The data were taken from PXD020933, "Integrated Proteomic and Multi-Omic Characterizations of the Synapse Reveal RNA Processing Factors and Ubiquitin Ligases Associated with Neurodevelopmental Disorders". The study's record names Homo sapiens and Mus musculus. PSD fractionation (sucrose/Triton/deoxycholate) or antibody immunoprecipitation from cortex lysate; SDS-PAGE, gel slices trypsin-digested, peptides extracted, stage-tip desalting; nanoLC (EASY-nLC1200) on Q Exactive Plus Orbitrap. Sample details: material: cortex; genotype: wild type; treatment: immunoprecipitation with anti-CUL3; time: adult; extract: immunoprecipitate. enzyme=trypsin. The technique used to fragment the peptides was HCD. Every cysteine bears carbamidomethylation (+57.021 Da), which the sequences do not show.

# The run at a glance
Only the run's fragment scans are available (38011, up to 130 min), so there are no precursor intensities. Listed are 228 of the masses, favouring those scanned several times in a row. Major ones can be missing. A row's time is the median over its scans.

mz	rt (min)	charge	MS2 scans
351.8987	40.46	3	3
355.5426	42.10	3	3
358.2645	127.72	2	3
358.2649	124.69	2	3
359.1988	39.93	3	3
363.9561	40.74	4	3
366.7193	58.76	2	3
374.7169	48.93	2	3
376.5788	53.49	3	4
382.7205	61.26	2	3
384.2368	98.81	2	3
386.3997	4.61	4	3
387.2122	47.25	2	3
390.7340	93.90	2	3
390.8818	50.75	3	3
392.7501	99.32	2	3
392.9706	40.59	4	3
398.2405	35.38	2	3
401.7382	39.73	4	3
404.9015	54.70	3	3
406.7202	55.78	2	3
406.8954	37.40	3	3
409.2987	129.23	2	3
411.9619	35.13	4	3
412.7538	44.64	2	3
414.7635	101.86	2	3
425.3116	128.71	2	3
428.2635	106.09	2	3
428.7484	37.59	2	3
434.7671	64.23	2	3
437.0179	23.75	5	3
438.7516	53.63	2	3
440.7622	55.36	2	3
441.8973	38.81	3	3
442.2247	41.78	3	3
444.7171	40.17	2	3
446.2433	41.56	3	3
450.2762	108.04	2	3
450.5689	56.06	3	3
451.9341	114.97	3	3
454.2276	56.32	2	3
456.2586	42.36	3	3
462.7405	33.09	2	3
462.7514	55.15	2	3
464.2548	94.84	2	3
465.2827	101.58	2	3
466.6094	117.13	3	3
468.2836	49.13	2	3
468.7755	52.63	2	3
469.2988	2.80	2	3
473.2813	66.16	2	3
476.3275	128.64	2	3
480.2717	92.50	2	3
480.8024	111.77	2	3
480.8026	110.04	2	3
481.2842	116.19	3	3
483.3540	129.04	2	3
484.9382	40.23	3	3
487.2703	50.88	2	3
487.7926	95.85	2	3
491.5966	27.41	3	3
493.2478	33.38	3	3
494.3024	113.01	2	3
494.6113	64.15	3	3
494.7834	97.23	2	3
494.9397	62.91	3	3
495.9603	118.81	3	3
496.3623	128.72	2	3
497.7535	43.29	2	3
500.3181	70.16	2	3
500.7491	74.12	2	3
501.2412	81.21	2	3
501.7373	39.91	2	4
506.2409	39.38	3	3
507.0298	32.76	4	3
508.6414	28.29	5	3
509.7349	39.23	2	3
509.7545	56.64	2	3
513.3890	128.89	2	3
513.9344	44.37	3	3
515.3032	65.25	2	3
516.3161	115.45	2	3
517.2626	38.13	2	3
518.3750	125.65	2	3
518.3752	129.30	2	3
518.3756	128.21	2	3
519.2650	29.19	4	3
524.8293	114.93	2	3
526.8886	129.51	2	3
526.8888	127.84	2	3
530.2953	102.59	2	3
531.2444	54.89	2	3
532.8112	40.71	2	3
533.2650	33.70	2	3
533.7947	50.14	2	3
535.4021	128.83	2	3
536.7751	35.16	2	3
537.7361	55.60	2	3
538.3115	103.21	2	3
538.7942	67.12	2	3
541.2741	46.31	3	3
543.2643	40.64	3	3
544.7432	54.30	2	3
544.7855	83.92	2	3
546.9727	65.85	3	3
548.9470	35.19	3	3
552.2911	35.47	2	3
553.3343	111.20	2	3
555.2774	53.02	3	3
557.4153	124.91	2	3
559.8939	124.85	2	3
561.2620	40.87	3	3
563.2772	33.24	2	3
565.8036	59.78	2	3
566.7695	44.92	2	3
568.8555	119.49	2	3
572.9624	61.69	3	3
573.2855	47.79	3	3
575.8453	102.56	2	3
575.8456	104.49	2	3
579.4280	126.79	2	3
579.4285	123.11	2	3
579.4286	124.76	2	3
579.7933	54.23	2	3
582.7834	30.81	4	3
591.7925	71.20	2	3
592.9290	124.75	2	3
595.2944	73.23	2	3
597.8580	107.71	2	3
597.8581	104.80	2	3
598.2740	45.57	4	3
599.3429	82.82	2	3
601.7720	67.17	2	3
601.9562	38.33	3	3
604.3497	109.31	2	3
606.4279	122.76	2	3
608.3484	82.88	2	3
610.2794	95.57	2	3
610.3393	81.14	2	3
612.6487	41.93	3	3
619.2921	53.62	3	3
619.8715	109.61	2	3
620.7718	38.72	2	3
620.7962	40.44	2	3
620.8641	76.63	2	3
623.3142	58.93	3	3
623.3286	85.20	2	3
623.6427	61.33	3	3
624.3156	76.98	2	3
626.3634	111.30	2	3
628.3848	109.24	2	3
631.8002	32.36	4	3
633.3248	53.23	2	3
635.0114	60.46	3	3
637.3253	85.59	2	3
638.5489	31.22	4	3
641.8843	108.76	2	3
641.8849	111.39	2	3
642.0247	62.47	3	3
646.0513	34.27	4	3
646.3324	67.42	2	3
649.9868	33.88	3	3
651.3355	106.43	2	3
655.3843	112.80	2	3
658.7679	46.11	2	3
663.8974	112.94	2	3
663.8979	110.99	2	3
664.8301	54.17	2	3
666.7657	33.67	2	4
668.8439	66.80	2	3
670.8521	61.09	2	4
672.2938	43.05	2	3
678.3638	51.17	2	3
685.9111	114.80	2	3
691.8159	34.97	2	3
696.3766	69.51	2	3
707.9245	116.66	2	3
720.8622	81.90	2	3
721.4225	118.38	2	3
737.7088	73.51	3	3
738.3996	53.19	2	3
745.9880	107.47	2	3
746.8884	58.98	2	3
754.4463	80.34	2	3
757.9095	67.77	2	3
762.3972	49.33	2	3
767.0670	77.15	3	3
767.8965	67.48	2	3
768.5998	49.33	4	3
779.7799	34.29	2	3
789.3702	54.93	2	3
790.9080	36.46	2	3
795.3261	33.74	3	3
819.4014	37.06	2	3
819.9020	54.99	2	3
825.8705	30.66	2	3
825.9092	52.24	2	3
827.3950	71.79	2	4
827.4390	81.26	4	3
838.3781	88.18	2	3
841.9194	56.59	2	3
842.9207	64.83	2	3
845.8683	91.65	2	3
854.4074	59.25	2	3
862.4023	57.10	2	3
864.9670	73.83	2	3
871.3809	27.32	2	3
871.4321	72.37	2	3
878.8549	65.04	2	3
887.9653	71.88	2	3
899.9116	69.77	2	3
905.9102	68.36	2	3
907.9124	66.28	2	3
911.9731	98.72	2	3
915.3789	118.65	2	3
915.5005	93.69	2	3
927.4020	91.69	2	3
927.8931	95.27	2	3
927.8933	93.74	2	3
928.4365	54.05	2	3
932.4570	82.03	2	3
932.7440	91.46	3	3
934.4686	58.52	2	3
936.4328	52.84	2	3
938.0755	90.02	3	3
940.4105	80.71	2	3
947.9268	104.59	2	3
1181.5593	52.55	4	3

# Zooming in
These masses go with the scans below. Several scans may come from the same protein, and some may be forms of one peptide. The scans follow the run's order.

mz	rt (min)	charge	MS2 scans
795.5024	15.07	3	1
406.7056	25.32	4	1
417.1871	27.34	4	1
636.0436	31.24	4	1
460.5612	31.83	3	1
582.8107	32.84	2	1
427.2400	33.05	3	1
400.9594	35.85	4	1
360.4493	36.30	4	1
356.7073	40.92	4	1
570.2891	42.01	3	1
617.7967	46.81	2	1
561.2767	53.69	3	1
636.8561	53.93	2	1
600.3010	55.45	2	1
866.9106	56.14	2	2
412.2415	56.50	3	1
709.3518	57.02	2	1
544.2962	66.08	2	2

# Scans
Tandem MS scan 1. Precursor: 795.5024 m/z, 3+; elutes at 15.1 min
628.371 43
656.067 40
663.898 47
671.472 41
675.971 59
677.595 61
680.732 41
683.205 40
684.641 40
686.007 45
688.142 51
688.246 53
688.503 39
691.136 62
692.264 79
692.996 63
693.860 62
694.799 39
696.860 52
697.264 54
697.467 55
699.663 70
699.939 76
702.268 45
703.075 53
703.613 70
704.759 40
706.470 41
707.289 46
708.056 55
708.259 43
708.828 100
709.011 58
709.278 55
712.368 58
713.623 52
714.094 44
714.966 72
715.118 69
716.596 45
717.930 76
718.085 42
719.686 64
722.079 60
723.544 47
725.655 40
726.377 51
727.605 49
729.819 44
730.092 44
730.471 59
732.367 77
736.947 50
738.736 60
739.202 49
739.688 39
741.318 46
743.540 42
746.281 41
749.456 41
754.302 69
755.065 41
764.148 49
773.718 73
Plausible peptides: unknown

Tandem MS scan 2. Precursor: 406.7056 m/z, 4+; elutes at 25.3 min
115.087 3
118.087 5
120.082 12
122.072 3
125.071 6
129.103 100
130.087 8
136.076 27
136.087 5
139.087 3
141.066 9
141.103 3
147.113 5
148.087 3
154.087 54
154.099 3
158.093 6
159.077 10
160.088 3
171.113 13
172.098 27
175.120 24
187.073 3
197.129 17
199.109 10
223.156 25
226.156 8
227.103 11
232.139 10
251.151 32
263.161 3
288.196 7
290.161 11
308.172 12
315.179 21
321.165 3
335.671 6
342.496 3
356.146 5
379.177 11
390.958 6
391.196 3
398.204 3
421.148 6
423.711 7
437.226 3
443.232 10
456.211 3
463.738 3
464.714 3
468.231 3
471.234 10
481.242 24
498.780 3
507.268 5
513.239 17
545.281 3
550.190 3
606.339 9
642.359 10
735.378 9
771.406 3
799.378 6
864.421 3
Plausible peptides: {"HLGYKPEEYKM[+15.9949]GR": "secure, 99%"}
From: Unconventional myosin-Ic (Myo1c, Q9WTI7)
Marked peaks: immonium Y = 136.076; y1-NH3 = 158.093; y1 = 175.120; a2 = 223.156; y2 = 232.139; b2 = 251.151; b3-H2O = 290.161; b3 = 308.172; y3-CH4SO = 315.179; y5++ = 335.671; y8+++ = 342.496; int(PEE) = 356.146; y3 = 379.177; y7++ = 464.714; b4 = 471.234; y8-CH4SO++ = 481.242; y4 = 507.268; y8++ = 513.239; y5-CH4SO = 606.339; y6-CH4SO = 735.378; y6 = 799.378; y7-CH4SO = 864.421

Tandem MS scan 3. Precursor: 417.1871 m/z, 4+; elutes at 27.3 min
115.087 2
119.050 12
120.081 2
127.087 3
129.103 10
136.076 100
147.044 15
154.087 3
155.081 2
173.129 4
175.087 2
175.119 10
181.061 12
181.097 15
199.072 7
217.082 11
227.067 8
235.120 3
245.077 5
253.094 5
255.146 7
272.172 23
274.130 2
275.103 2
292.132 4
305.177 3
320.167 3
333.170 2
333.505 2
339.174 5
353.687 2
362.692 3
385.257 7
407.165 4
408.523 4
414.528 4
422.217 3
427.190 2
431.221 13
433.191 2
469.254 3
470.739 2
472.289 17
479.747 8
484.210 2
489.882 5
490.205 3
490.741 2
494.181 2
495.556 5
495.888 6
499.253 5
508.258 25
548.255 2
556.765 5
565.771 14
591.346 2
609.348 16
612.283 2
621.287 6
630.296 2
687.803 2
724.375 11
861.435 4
Plausible peptides: {"YQDEDGPHDHSLPR": "secure, 99%"}
From: Disks large homolog 2 (Dlg2, Q91XM9)
Marked peaks: int(GP-CO) = 127.087; immonium Y = 136.076; int(GP) = 155.081; y1 = 175.119; int(DE-CO) = 217.082; int(DE-H2O) = 227.067; int(PH) = 235.120; int(DE) = 245.077; int(HD) = 253.094; y2-NH3 = 255.146; y2 = 272.172; b2-NH3 = 275.103; b2 = 292.132; y5++ = 305.177; y8+++ = 320.167; y9+++ = 339.174; y6-H2O++ = 353.687; y6++ = 362.692; y3 = 385.257; int(DGPH) = 407.165; y7-H2O++ = 422.217; y7++ = 431.221; y8-H2O++ = 470.739; y4 = 472.289; y8++ = 479.747; y9-H2O++ = 499.253; y9++ = 508.258; y10-H2O++ = 556.765; y10++ = 565.771; y5 = 609.348; y11-H2O++ = 621.287; y11++ = 630.296; y12++ = 687.803; y6 = 724.375; y7 = 861.435

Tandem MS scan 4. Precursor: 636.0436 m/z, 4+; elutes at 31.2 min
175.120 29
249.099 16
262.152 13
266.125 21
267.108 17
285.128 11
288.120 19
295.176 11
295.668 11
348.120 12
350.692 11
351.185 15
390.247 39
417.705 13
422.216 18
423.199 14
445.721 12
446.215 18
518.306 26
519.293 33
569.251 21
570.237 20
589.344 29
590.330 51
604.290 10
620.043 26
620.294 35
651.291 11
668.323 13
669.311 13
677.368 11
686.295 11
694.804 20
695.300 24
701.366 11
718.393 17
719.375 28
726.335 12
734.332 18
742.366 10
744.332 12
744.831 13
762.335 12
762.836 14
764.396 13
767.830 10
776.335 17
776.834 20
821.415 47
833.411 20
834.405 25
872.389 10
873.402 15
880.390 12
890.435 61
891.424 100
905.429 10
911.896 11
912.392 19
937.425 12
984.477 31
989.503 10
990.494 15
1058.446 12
Plausible peptides: {"HQLQS[+79.9663]ADSSRHSGTGHGQASSAVR": "outside chance, 25%", "HQLQSADS[+79.9663]SRHSGTGHGQASSAVR": "outside chance, 10%", "HQLQSADSSRHS[+79.9663]GTGHGQASSAVR": "outside chance, 10%", "HQLQSADSS[+79.9663]RHSGTGHGQASSAVR": "outside chance, 5%"}
These differ only in where the modification sits.
From: Filaggrin (FLG, P20930, Homo sapiens), a common contaminant, if the peptide is right
Marked peaks (best match): y1 = 175.120; b2-NH3 = 249.099; b2 = 266.125; y6++ = 295.668; y7-H2O++ = 350.692; y7-NH3++ = 351.185; y5 = 519.293; y6 = 590.330; b18+++ = 651.291; y7-NH3 = 701.366; y7 = 718.393; b17++ = 912.392

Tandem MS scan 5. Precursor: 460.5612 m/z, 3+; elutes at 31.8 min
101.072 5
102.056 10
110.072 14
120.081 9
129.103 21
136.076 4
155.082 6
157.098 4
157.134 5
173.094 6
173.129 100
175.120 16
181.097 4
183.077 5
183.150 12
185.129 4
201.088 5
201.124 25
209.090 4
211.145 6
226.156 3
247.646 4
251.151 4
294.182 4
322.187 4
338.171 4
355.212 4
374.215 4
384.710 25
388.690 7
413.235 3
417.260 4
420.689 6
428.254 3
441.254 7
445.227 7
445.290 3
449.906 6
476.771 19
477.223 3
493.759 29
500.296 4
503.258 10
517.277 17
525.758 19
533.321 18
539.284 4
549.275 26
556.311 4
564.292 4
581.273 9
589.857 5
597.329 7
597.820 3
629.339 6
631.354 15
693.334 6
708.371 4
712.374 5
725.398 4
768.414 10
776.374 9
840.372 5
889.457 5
Plausible peptides: {"SLEPLM[+15.9949]EM[+15.9949]NKR": "secure, 99%"}
From: Disks large homolog 2 (Dlg2, Q91XM9)
Marked peaks: immonium E = 102.056; a2 = 173.129; y1 = 175.120; b2 = 201.124; y5-H2O++ = 338.171; y6-CH4SO++ = 388.690; y3 = 417.260; y6++ = 420.689; y8-CH4SO++ = 493.759; y4-CH4SO = 500.296; y8++ = 525.758; y4 = 564.292; y9-H2O++ = 581.273; y5-CH4SO = 629.339; y5 = 693.334; y6-CH4SO = 776.374; y6 = 840.372; y7-CH4SO = 889.457
Likely also present: EAILAIHKEAQR [z=3] - b2 = 201.088; y3 = 374.215; y4 = 503.258; y5 = 631.354; y6 = 768.414

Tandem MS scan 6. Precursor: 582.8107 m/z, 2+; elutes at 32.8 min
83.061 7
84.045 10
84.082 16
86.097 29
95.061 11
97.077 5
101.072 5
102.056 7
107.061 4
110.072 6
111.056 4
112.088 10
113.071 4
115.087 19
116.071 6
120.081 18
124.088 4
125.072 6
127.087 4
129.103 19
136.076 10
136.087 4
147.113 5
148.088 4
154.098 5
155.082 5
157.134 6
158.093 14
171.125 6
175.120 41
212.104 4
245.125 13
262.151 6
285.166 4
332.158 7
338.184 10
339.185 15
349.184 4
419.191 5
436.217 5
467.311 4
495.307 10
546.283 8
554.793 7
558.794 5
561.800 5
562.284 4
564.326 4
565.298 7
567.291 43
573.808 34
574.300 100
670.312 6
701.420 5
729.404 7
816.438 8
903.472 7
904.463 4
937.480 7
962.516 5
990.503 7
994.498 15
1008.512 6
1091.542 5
Plausible peptides: {"RKM[+15.9949]LPSSSSR": "probable, 95%"}
From: Uncharacterized protein NKAPD1 (NKAPD1, Q6ZUT1, Homo sapiens)
Marked peaks: immonium K-NH3 = 84.082; immonium L/I = 86.097; immonium R-NH3 = 112.088; y1-NH3 = 158.093; y1 = 175.120; y2-NH3 = 245.125; y2 = 262.151; y3-NH3 = 332.158; y3 = 349.184; y4-NH3 = 419.191; y4 = 436.217; precursor-H2O++ = 573.808; precursor-NH3++ = 574.300; b6 = 729.404; b7 = 816.438; b8 = 903.472; b9 = 990.503; y9 = 1008.512

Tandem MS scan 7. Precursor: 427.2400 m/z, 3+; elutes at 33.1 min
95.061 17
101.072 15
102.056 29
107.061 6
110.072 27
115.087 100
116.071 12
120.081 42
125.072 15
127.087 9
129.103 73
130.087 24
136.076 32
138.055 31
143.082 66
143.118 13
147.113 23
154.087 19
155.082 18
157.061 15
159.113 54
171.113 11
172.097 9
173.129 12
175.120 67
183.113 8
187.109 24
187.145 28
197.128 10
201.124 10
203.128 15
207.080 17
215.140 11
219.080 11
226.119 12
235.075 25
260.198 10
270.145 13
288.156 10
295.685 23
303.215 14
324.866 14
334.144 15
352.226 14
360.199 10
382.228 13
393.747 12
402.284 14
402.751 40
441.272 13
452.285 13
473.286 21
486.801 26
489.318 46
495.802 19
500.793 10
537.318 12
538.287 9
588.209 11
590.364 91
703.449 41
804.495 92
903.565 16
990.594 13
Plausible peptides: {"AAM[+15.9949]SVTLTSVKR": "secure, 99%"}
From: Sorbin and SH3 domain-containing protein 2 (Sorbs2, Q3UTJ2)
Marked peaks: a2 = 115.087; b2-H2O = 125.072; b2 = 143.082; int(SV-CO) = 159.113; int(VT-CO) = 173.129; y1 = 175.120; int(VT-H2O) = 183.113; int(SV) = 187.109; int(TL-CO) = 187.145; int(TL-H2O) = 197.128; int(VT) = 201.124; int(M[+15.9949]S-CO) = 207.080; int(TL) = 215.140; int(AM[+15.9949]) = 219.080; b3-CH4SO = 226.119; int(M[+15.9949]S) = 235.075; int(SVT-H2O) = 270.145; int(SVT) = 288.156; y5++ = 295.685; y2 = 303.215; int(M[+15.9949]SV) = 334.144; y6++ = 352.226; y7-H2O++ = 393.747; y3 = 402.284; y7++ = 402.751; y8++ = 452.285; y9-H2O++ = 486.801; y4 = 489.318; y9++ = 495.802; y5 = 590.364; y6 = 703.449; y7 = 804.495; y8 = 903.565; y9 = 990.594

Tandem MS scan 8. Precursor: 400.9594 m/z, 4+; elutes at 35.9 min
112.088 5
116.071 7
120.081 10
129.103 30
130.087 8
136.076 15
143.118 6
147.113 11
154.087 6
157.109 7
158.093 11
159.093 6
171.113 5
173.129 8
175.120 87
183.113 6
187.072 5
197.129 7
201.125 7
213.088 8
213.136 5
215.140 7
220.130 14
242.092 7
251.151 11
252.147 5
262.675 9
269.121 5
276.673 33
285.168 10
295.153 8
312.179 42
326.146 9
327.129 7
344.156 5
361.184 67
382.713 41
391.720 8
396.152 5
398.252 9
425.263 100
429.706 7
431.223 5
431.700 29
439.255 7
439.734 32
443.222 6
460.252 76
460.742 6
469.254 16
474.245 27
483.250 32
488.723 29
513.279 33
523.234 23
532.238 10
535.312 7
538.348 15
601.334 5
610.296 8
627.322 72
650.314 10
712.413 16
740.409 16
Plausible peptides: {"RRGS[+79.9663]LPDNSILHR": "secure, 98%"}
From: Sorbin and SH3 domain-containing protein 2 (Sorbs2, Q3UTJ2)
Marked peaks: immonium R-NH3 = 112.088; b2++ = 157.109; y1-NH3 = 158.093; int(SI-CO) = 173.129; y1 = 175.120; int(SI-H2O) = 183.113; int(SI) = 201.125; int(PD) = 213.088; y3++ = 213.136; b4-H3PO4++ = 220.130; int(LH) = 251.151; b4++ = 269.121; b5-H3PO4++ = 276.673; y2-NH3 = 295.153; y2 = 312.179; int(PDN) = 327.129; b7-H3PO4++ = 382.713; y3 = 425.263; b7++ = 431.700; b4-H3PO4 = 439.255; b8-H3PO4++ = 439.734; b9-H3PO4++ = 483.250; b8++ = 488.723; b9-H2O++ = 523.234; b9++ = 532.238; y4 = 538.348; b5 = 650.314

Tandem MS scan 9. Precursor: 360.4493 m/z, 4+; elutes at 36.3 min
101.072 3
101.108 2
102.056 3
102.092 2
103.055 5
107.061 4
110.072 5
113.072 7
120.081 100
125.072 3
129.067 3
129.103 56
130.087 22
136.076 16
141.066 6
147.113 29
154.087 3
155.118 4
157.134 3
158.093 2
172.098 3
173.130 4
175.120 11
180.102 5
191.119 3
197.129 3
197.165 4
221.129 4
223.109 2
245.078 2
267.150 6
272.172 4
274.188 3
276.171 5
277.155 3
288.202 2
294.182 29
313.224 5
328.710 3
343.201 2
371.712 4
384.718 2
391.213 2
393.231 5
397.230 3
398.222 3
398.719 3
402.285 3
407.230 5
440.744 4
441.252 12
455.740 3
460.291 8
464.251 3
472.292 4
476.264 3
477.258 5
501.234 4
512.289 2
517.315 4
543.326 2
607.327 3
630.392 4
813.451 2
Plausible peptides: {"KIAKDEGANAFFK": "secure, 99%"}
From: ADP/ATP translocase 1 (Slc25a4, P48962)
Marked peaks: int(GA-CO) = 101.072; a1 = 101.108; immonium E = 102.056; immonium F = 120.081; int(GA) = 129.067; y1-H2O = 129.103; y1-NH3 = 130.087; y1 = 147.113; y3++ = 221.129; int(DE) = 245.078; y2-H2O = 276.171; y2-NH3 = 277.155; y2 = 294.182; b3 = 313.224; b6++ = 343.201; b7++ = 371.712; b8-H2O++ = 398.222; b8-NH3++ = 398.719; b8++ = 407.230; y3 = 441.252; b9-NH3++ = 455.740; b9++ = 464.251; y4 = 512.289; b8 = 813.451

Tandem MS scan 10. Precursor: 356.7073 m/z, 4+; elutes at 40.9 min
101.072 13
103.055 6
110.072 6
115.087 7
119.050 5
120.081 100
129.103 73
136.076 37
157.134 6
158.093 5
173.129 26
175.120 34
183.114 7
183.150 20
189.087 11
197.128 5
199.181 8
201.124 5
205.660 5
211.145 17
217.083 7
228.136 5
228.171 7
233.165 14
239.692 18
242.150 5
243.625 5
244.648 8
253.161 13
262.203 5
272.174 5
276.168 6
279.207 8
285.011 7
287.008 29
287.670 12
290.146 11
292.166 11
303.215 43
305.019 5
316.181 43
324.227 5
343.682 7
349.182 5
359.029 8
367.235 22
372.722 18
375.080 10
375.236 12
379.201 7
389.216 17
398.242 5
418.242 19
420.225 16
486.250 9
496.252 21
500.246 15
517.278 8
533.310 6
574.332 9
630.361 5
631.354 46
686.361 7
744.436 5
Plausible peptides: {"YKQIFLGGVDKR": "secure, 99%"}
From: ADP/ATP translocase 2 (Slc25a5, P51881)
Marked peaks: immonium Q = 101.072; immonium F = 120.081; immonium Y = 136.076; y1-NH3 = 158.093; y1 = 175.120; int(LGG) = 228.136; int(QI) = 242.150; y5++ = 287.670; b2 = 292.166; y2 = 303.215; y6++ = 316.181; y7++ = 372.722; y3 = 418.242; b3 = 420.225; b4 = 533.310; y5 = 574.332; y6 = 631.354; y7 = 744.436

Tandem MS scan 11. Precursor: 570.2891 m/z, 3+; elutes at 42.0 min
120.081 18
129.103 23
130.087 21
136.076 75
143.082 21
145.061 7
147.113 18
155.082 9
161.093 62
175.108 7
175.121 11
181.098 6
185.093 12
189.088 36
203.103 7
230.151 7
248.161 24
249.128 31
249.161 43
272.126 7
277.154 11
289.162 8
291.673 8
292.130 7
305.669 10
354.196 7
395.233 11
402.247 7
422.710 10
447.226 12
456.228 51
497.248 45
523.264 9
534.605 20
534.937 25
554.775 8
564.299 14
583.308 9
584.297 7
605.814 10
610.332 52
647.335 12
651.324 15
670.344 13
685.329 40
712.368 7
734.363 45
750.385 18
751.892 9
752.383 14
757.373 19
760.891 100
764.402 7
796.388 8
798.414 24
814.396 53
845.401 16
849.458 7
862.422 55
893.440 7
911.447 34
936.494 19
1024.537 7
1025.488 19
Plausible peptides: {"TSPGRADLPGSSSTFTK": "secure, 99%"}
From: Sorbin and SH3 domain-containing protein 2 (Sorbs2, Q3UTJ2)
Marked peaks: immonium F = 120.081; y1-H2O = 129.103; y1-NH3 = 130.087; int(GS) = 145.061; y1 = 147.113; int(PG) = 155.082; a2 = 161.093; int(SP) = 185.093; b2 = 189.088; y2-H2O = 230.151; y2 = 248.161; y3 = 395.233; y9-H2O++ = 447.226; y9++ = 456.228; int(PGRAD) = 497.248; b12-H2O++ = 554.775; y5 = 583.308; int(PGRADL) = 610.332; y6 = 670.344; b7 = 685.329; y14++ = 712.368; y15-H2O++ = 751.892; y15-NH3++ = 752.383; y7 = 757.373; y15++ = 760.891; y8-H2O = 796.388; b8 = 798.414; y8 = 814.396; y9-H2O = 893.440; y9 = 911.447; y10 = 1024.537

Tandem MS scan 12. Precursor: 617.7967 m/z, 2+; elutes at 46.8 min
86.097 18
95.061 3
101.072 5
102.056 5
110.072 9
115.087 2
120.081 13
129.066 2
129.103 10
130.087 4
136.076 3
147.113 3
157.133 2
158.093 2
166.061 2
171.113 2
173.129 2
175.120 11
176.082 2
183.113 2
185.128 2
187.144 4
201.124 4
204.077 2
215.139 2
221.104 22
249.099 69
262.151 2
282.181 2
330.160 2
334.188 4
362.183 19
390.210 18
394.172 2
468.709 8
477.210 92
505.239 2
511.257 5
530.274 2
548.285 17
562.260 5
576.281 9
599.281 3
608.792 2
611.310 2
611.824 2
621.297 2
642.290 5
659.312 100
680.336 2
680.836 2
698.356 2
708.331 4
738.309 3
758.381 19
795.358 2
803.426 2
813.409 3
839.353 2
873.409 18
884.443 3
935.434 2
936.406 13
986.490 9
Plausible peptides: {"[-17.0265]-QHLDVPGDSQR": "secure, 99%"}
From: Sorbin and SH3 domain-containing protein 2 (Sorbs2, Q3UTJ2)
Marked peaks: immonium L/I = 86.097; immonium Q = 101.072; immonium H = 110.072; y1-NH3 = 158.093; y1 = 175.120; a2 = 221.104; b2 = 249.099; y6++ = 330.160; a3 = 334.188; b3 = 362.183; y3 = 390.210; b4 = 477.210; y4 = 505.239; a5 = 548.285; y5 = 562.260; b5 = 576.281; precursor-H2O++ = 608.792; y6-NH3 = 642.290; y6 = 659.312; y7 = 758.381; y8 = 873.409; y9 = 986.490

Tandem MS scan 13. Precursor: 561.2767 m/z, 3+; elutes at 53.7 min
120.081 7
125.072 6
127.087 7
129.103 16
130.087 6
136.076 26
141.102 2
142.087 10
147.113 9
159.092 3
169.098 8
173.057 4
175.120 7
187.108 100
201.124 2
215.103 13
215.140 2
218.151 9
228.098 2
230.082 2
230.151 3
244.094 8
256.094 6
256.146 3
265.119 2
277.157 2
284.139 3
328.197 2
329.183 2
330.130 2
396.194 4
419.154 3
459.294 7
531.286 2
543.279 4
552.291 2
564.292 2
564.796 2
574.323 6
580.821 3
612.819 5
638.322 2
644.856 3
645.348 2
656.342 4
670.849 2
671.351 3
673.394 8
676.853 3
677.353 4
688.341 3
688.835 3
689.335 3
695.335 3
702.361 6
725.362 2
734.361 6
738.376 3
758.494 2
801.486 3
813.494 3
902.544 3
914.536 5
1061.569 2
Plausible peptides: {"DVDGAYMT[+27.9949]KVDLQAK": "favoured, 75%"}
From: Keratin, type II cytoskeletal 1 (KRT1, P04264, Homo sapiens) (or a close relative), a common contaminant, if the peptide is right
Marked peaks: y1-H2O = 129.103; y1-NH3 = 130.087; immonium Y = 136.076; y1 = 147.113; int(DG) = 173.057; a2 = 187.108; y2-NH3 = 201.124; b2 = 215.103; y2 = 218.151; y4++ = 230.151; int(DGA) = 244.094; y6-H2O++ = 328.197; y3-NH3 = 329.183; b3 = 330.130; y4 = 459.294; y9++ = 531.286; y5 = 574.323; y10++ = 612.819; y6 = 673.394; y12++ = 676.853; y12++ M+1 = 677.353; y13-H2O++ = 725.362; y13++ = 734.361; y7 = 801.486; y9 = 1061.569

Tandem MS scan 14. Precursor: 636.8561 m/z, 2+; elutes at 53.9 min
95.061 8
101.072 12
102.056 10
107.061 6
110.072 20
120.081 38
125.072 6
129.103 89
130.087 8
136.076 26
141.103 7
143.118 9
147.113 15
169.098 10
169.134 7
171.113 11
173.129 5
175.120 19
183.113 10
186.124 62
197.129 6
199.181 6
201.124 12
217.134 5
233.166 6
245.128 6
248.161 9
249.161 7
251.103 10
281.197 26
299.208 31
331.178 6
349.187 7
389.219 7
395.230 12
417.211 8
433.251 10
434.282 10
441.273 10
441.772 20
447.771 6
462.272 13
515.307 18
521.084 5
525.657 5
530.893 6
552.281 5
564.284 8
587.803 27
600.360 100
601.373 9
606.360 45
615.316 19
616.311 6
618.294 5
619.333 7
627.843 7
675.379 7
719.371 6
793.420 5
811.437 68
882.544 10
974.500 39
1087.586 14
Plausible peptides: {"GKIYPVGYFTK": "secure, 99%"}
From: Corneodesmosin (CDSN, Q15517, Homo sapiens), a common contaminant
Marked peaks: immonium F = 120.081; y1-H2O = 129.103; y1-NH3 = 130.087; immonium Y = 136.076; y1 = 147.113; b2-NH3 = 169.098; b2 = 186.124; y2 = 248.161; b3-H2O = 281.197; b3 = 299.208; y3 = 395.230; int(YPVG) = 417.211; b4 = 462.272; int(PVGYF) = 564.284; y5 = 615.316; y7-H2O = 793.420; y7 = 811.437; y8 = 974.500; y9 = 1087.586

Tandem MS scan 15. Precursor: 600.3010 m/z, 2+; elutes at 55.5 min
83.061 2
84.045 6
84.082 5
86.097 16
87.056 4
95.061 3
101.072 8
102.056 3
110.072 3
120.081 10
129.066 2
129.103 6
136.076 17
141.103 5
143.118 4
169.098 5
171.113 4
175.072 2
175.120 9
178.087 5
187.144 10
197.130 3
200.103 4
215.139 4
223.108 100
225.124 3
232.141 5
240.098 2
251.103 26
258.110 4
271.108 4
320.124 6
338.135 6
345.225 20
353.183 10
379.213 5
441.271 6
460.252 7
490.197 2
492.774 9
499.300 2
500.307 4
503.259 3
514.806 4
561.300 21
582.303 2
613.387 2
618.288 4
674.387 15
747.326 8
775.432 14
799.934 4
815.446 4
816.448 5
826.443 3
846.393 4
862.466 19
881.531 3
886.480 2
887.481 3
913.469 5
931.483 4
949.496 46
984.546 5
Plausible peptides: {"SYSSTLTDLGR": "secure, 99%"}
From: Sorbin and SH3 domain-containing protein 2 (Sorbs2, Q3UTJ2)
Marked peaks: immonium L/I = 86.097; immonium Y = 136.076; int(LG-CO) = 143.118; int(LG) = 171.113; int(SS) = 175.072; y1 = 175.120; int(TL-CO) = 187.144; int(TL-H2O) = 197.130; int(TL) = 215.139; a2 = 223.108; y2 = 232.141; b2 = 251.103; b3-H2O = 320.124; b3 = 338.135; y3 = 345.225; y7-H2O++ = 379.213; y4 = 460.252; y5 = 561.300; y6 = 674.387; y7 = 775.432; y8 = 862.466; y9-H2O = 931.483; y9 = 949.496

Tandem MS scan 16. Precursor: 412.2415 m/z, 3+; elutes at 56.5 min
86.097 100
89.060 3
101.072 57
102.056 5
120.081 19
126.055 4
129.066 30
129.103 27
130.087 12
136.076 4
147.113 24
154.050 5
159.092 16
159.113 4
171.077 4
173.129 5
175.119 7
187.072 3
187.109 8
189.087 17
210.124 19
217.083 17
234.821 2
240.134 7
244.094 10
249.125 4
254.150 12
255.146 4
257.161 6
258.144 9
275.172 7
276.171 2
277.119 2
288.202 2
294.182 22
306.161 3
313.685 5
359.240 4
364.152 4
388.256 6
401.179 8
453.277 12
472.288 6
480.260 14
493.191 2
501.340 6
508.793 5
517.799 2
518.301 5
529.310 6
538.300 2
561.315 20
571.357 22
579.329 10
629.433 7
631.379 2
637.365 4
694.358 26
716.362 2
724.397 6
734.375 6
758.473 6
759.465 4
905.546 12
Plausible peptides: {"ISEFEKLIQK": "secure, 99%"}
From: Sorbin and SH3 domain-containing protein 2 (Sorbs2, Q3UTJ2)
Marked peaks: immonium L/I = 86.097; immonium Q = 101.072; immonium E = 102.056; immonium F = 120.081; y1-H2O = 129.103; y1-NH3 = 130.087; y1 = 147.113; a2 = 173.129; y2-H2O = 257.161; y2-NH3 = 258.144; y2 = 275.172; int(SEF) = 364.152; y3 = 388.256; y7++ = 453.277; int(SEFE) = 493.191; y4 = 501.340; y8-H2O++ = 508.793; y8++ = 517.799; int(FEKL) = 518.301; y9++ = 561.315; y5 = 629.433; b6-H2O = 716.362; b6 = 734.375; y6 = 758.473; y7 = 905.546

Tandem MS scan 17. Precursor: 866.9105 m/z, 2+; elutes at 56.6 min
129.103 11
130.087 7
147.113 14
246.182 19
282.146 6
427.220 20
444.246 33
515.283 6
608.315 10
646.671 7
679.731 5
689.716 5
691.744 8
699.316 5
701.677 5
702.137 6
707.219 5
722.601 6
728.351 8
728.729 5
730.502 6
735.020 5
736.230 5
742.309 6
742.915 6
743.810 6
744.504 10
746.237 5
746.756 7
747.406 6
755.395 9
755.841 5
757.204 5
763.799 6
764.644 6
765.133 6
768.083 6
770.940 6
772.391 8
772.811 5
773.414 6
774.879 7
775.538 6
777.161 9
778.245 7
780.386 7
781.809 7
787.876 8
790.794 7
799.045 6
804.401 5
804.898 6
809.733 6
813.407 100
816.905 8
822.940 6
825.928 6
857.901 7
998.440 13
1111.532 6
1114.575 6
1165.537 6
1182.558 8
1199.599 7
Plausible peptides: not identified

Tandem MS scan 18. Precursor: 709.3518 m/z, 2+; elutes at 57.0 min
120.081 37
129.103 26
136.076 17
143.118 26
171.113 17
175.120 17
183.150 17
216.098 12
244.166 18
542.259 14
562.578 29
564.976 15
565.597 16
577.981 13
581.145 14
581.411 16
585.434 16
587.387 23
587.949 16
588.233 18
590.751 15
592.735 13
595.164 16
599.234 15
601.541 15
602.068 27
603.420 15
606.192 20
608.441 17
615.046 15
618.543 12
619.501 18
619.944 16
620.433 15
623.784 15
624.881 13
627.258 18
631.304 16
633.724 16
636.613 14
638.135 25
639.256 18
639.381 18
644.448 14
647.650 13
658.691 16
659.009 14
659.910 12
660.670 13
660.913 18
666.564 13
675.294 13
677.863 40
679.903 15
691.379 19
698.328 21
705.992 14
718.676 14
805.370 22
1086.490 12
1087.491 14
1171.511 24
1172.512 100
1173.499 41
Plausible peptides: none found

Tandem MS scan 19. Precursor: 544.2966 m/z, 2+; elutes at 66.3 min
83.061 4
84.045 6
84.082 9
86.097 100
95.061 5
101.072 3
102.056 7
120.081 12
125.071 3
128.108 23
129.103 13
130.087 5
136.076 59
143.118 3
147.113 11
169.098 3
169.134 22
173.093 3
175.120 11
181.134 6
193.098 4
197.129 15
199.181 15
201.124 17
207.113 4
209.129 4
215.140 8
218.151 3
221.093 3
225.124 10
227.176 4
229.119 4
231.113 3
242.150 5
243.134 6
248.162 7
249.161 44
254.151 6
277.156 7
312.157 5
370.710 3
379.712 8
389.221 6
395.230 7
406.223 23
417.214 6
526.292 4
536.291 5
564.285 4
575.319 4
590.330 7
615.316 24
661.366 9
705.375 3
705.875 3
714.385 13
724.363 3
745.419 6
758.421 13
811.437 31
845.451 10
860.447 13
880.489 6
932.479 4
Relative to scan 14, this peptide measures about 185.12 Da lighter. Recurring here: scan 14's y1, y2, y3, y5 and y7. Shifted by that mass: that scan's b4 to 277.156 (b2 here).
Plausible peptides: {"IYPVGYFTK": "secure, 99%"}
From: Corneodesmosin (CDSN, Q15517, Homo sapiens), a common contaminant
Marked peaks: immonium K-NH3 = 84.082; immonium L/I = 86.097; immonium F = 120.081; y1-H2O = 129.103; y1-NH3 = 130.087; immonium Y = 136.076; y1 = 147.113; int(PV-CO) = 169.134; int(GY-CO) = 193.098; int(PV) = 197.129; int(GY) = 221.093; y2 = 248.162; a2 = 249.161; int(PVG) = 254.151; b2 = 277.156; y3 = 395.230; y7++ = 406.223; int(YPVG) = 417.214; int(PVGYF) = 564.285; y5 = 615.316; y6 = 714.385; y7 = 811.437

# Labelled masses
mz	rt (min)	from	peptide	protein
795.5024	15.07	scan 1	unknown	-
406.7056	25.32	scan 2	HLGYKPEEYKM[+15.9949]GR	Myo1c
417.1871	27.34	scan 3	YQDEDGPHDHSLPR	Dlg2
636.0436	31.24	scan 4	HQLQS[+79.9663]ADSSRHSGTGHGQASSAVR (only a guess)	FLG of Homo sapiens, a contaminant, if the peptide is right
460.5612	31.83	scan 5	SLEPLM[+15.9949]EM[+15.9949]NKR	Dlg2
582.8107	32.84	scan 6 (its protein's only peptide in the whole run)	RKM[+15.9949]LPSSSSR	NKAPD1 (rests on one peptide)
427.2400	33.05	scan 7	AAM[+15.9949]SVTLTSVKR	Sorbs2
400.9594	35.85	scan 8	RRGS[+79.9663]LPDNSILHR	Sorbs2
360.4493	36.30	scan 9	KIAKDEGANAFFK	Slc25a4
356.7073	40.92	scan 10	YKQIFLGGVDKR	Slc25a5
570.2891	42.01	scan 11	TSPGRADLPGSSSTFTK	Sorbs2
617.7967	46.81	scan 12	[-17.0265]-QHLDVPGDSQR	Sorbs2
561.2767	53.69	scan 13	DVDGAYMT[+27.9949]KVDLQAK (uncertain)	KRT1 of Homo sapiens (or a close relative), a contaminant, if the peptide is right
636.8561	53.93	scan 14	GKIYPVGYFTK	CDSN of Homo sapiens, a contaminant
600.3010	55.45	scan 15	SYSSTLTDLGR	Sorbs2
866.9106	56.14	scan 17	unknown	-
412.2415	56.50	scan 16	ISEFEKLIQK	Sorbs2
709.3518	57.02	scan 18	unknown	-
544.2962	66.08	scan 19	IYPVGYFTK	CDSN of Homo sapiens, a contaminant

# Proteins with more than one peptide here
- Scans 3 and 5: 2 peptides of Disks large homolog 2 (Dlg2, Q91XM9). These scans cover residues 18-31 and 782-792 of its 852 residues.
- Scans 7, 8, 11, 12, 15 and 16: 6 peptides of Sorbin and SH3 domain-containing protein 2 (Sorbs2, Q3UTJ2). These scans cover residues 13-24, 357-373, 420-430, 590-599, 826-838 and 921-931 of its 1180 residues.
- Scans 14 and 19: 2 peptides of Corneodesmosin (CDSN, Q15517, Homo sapiens), a common contaminant. These scans cover residues 316-326 of its 529 residues.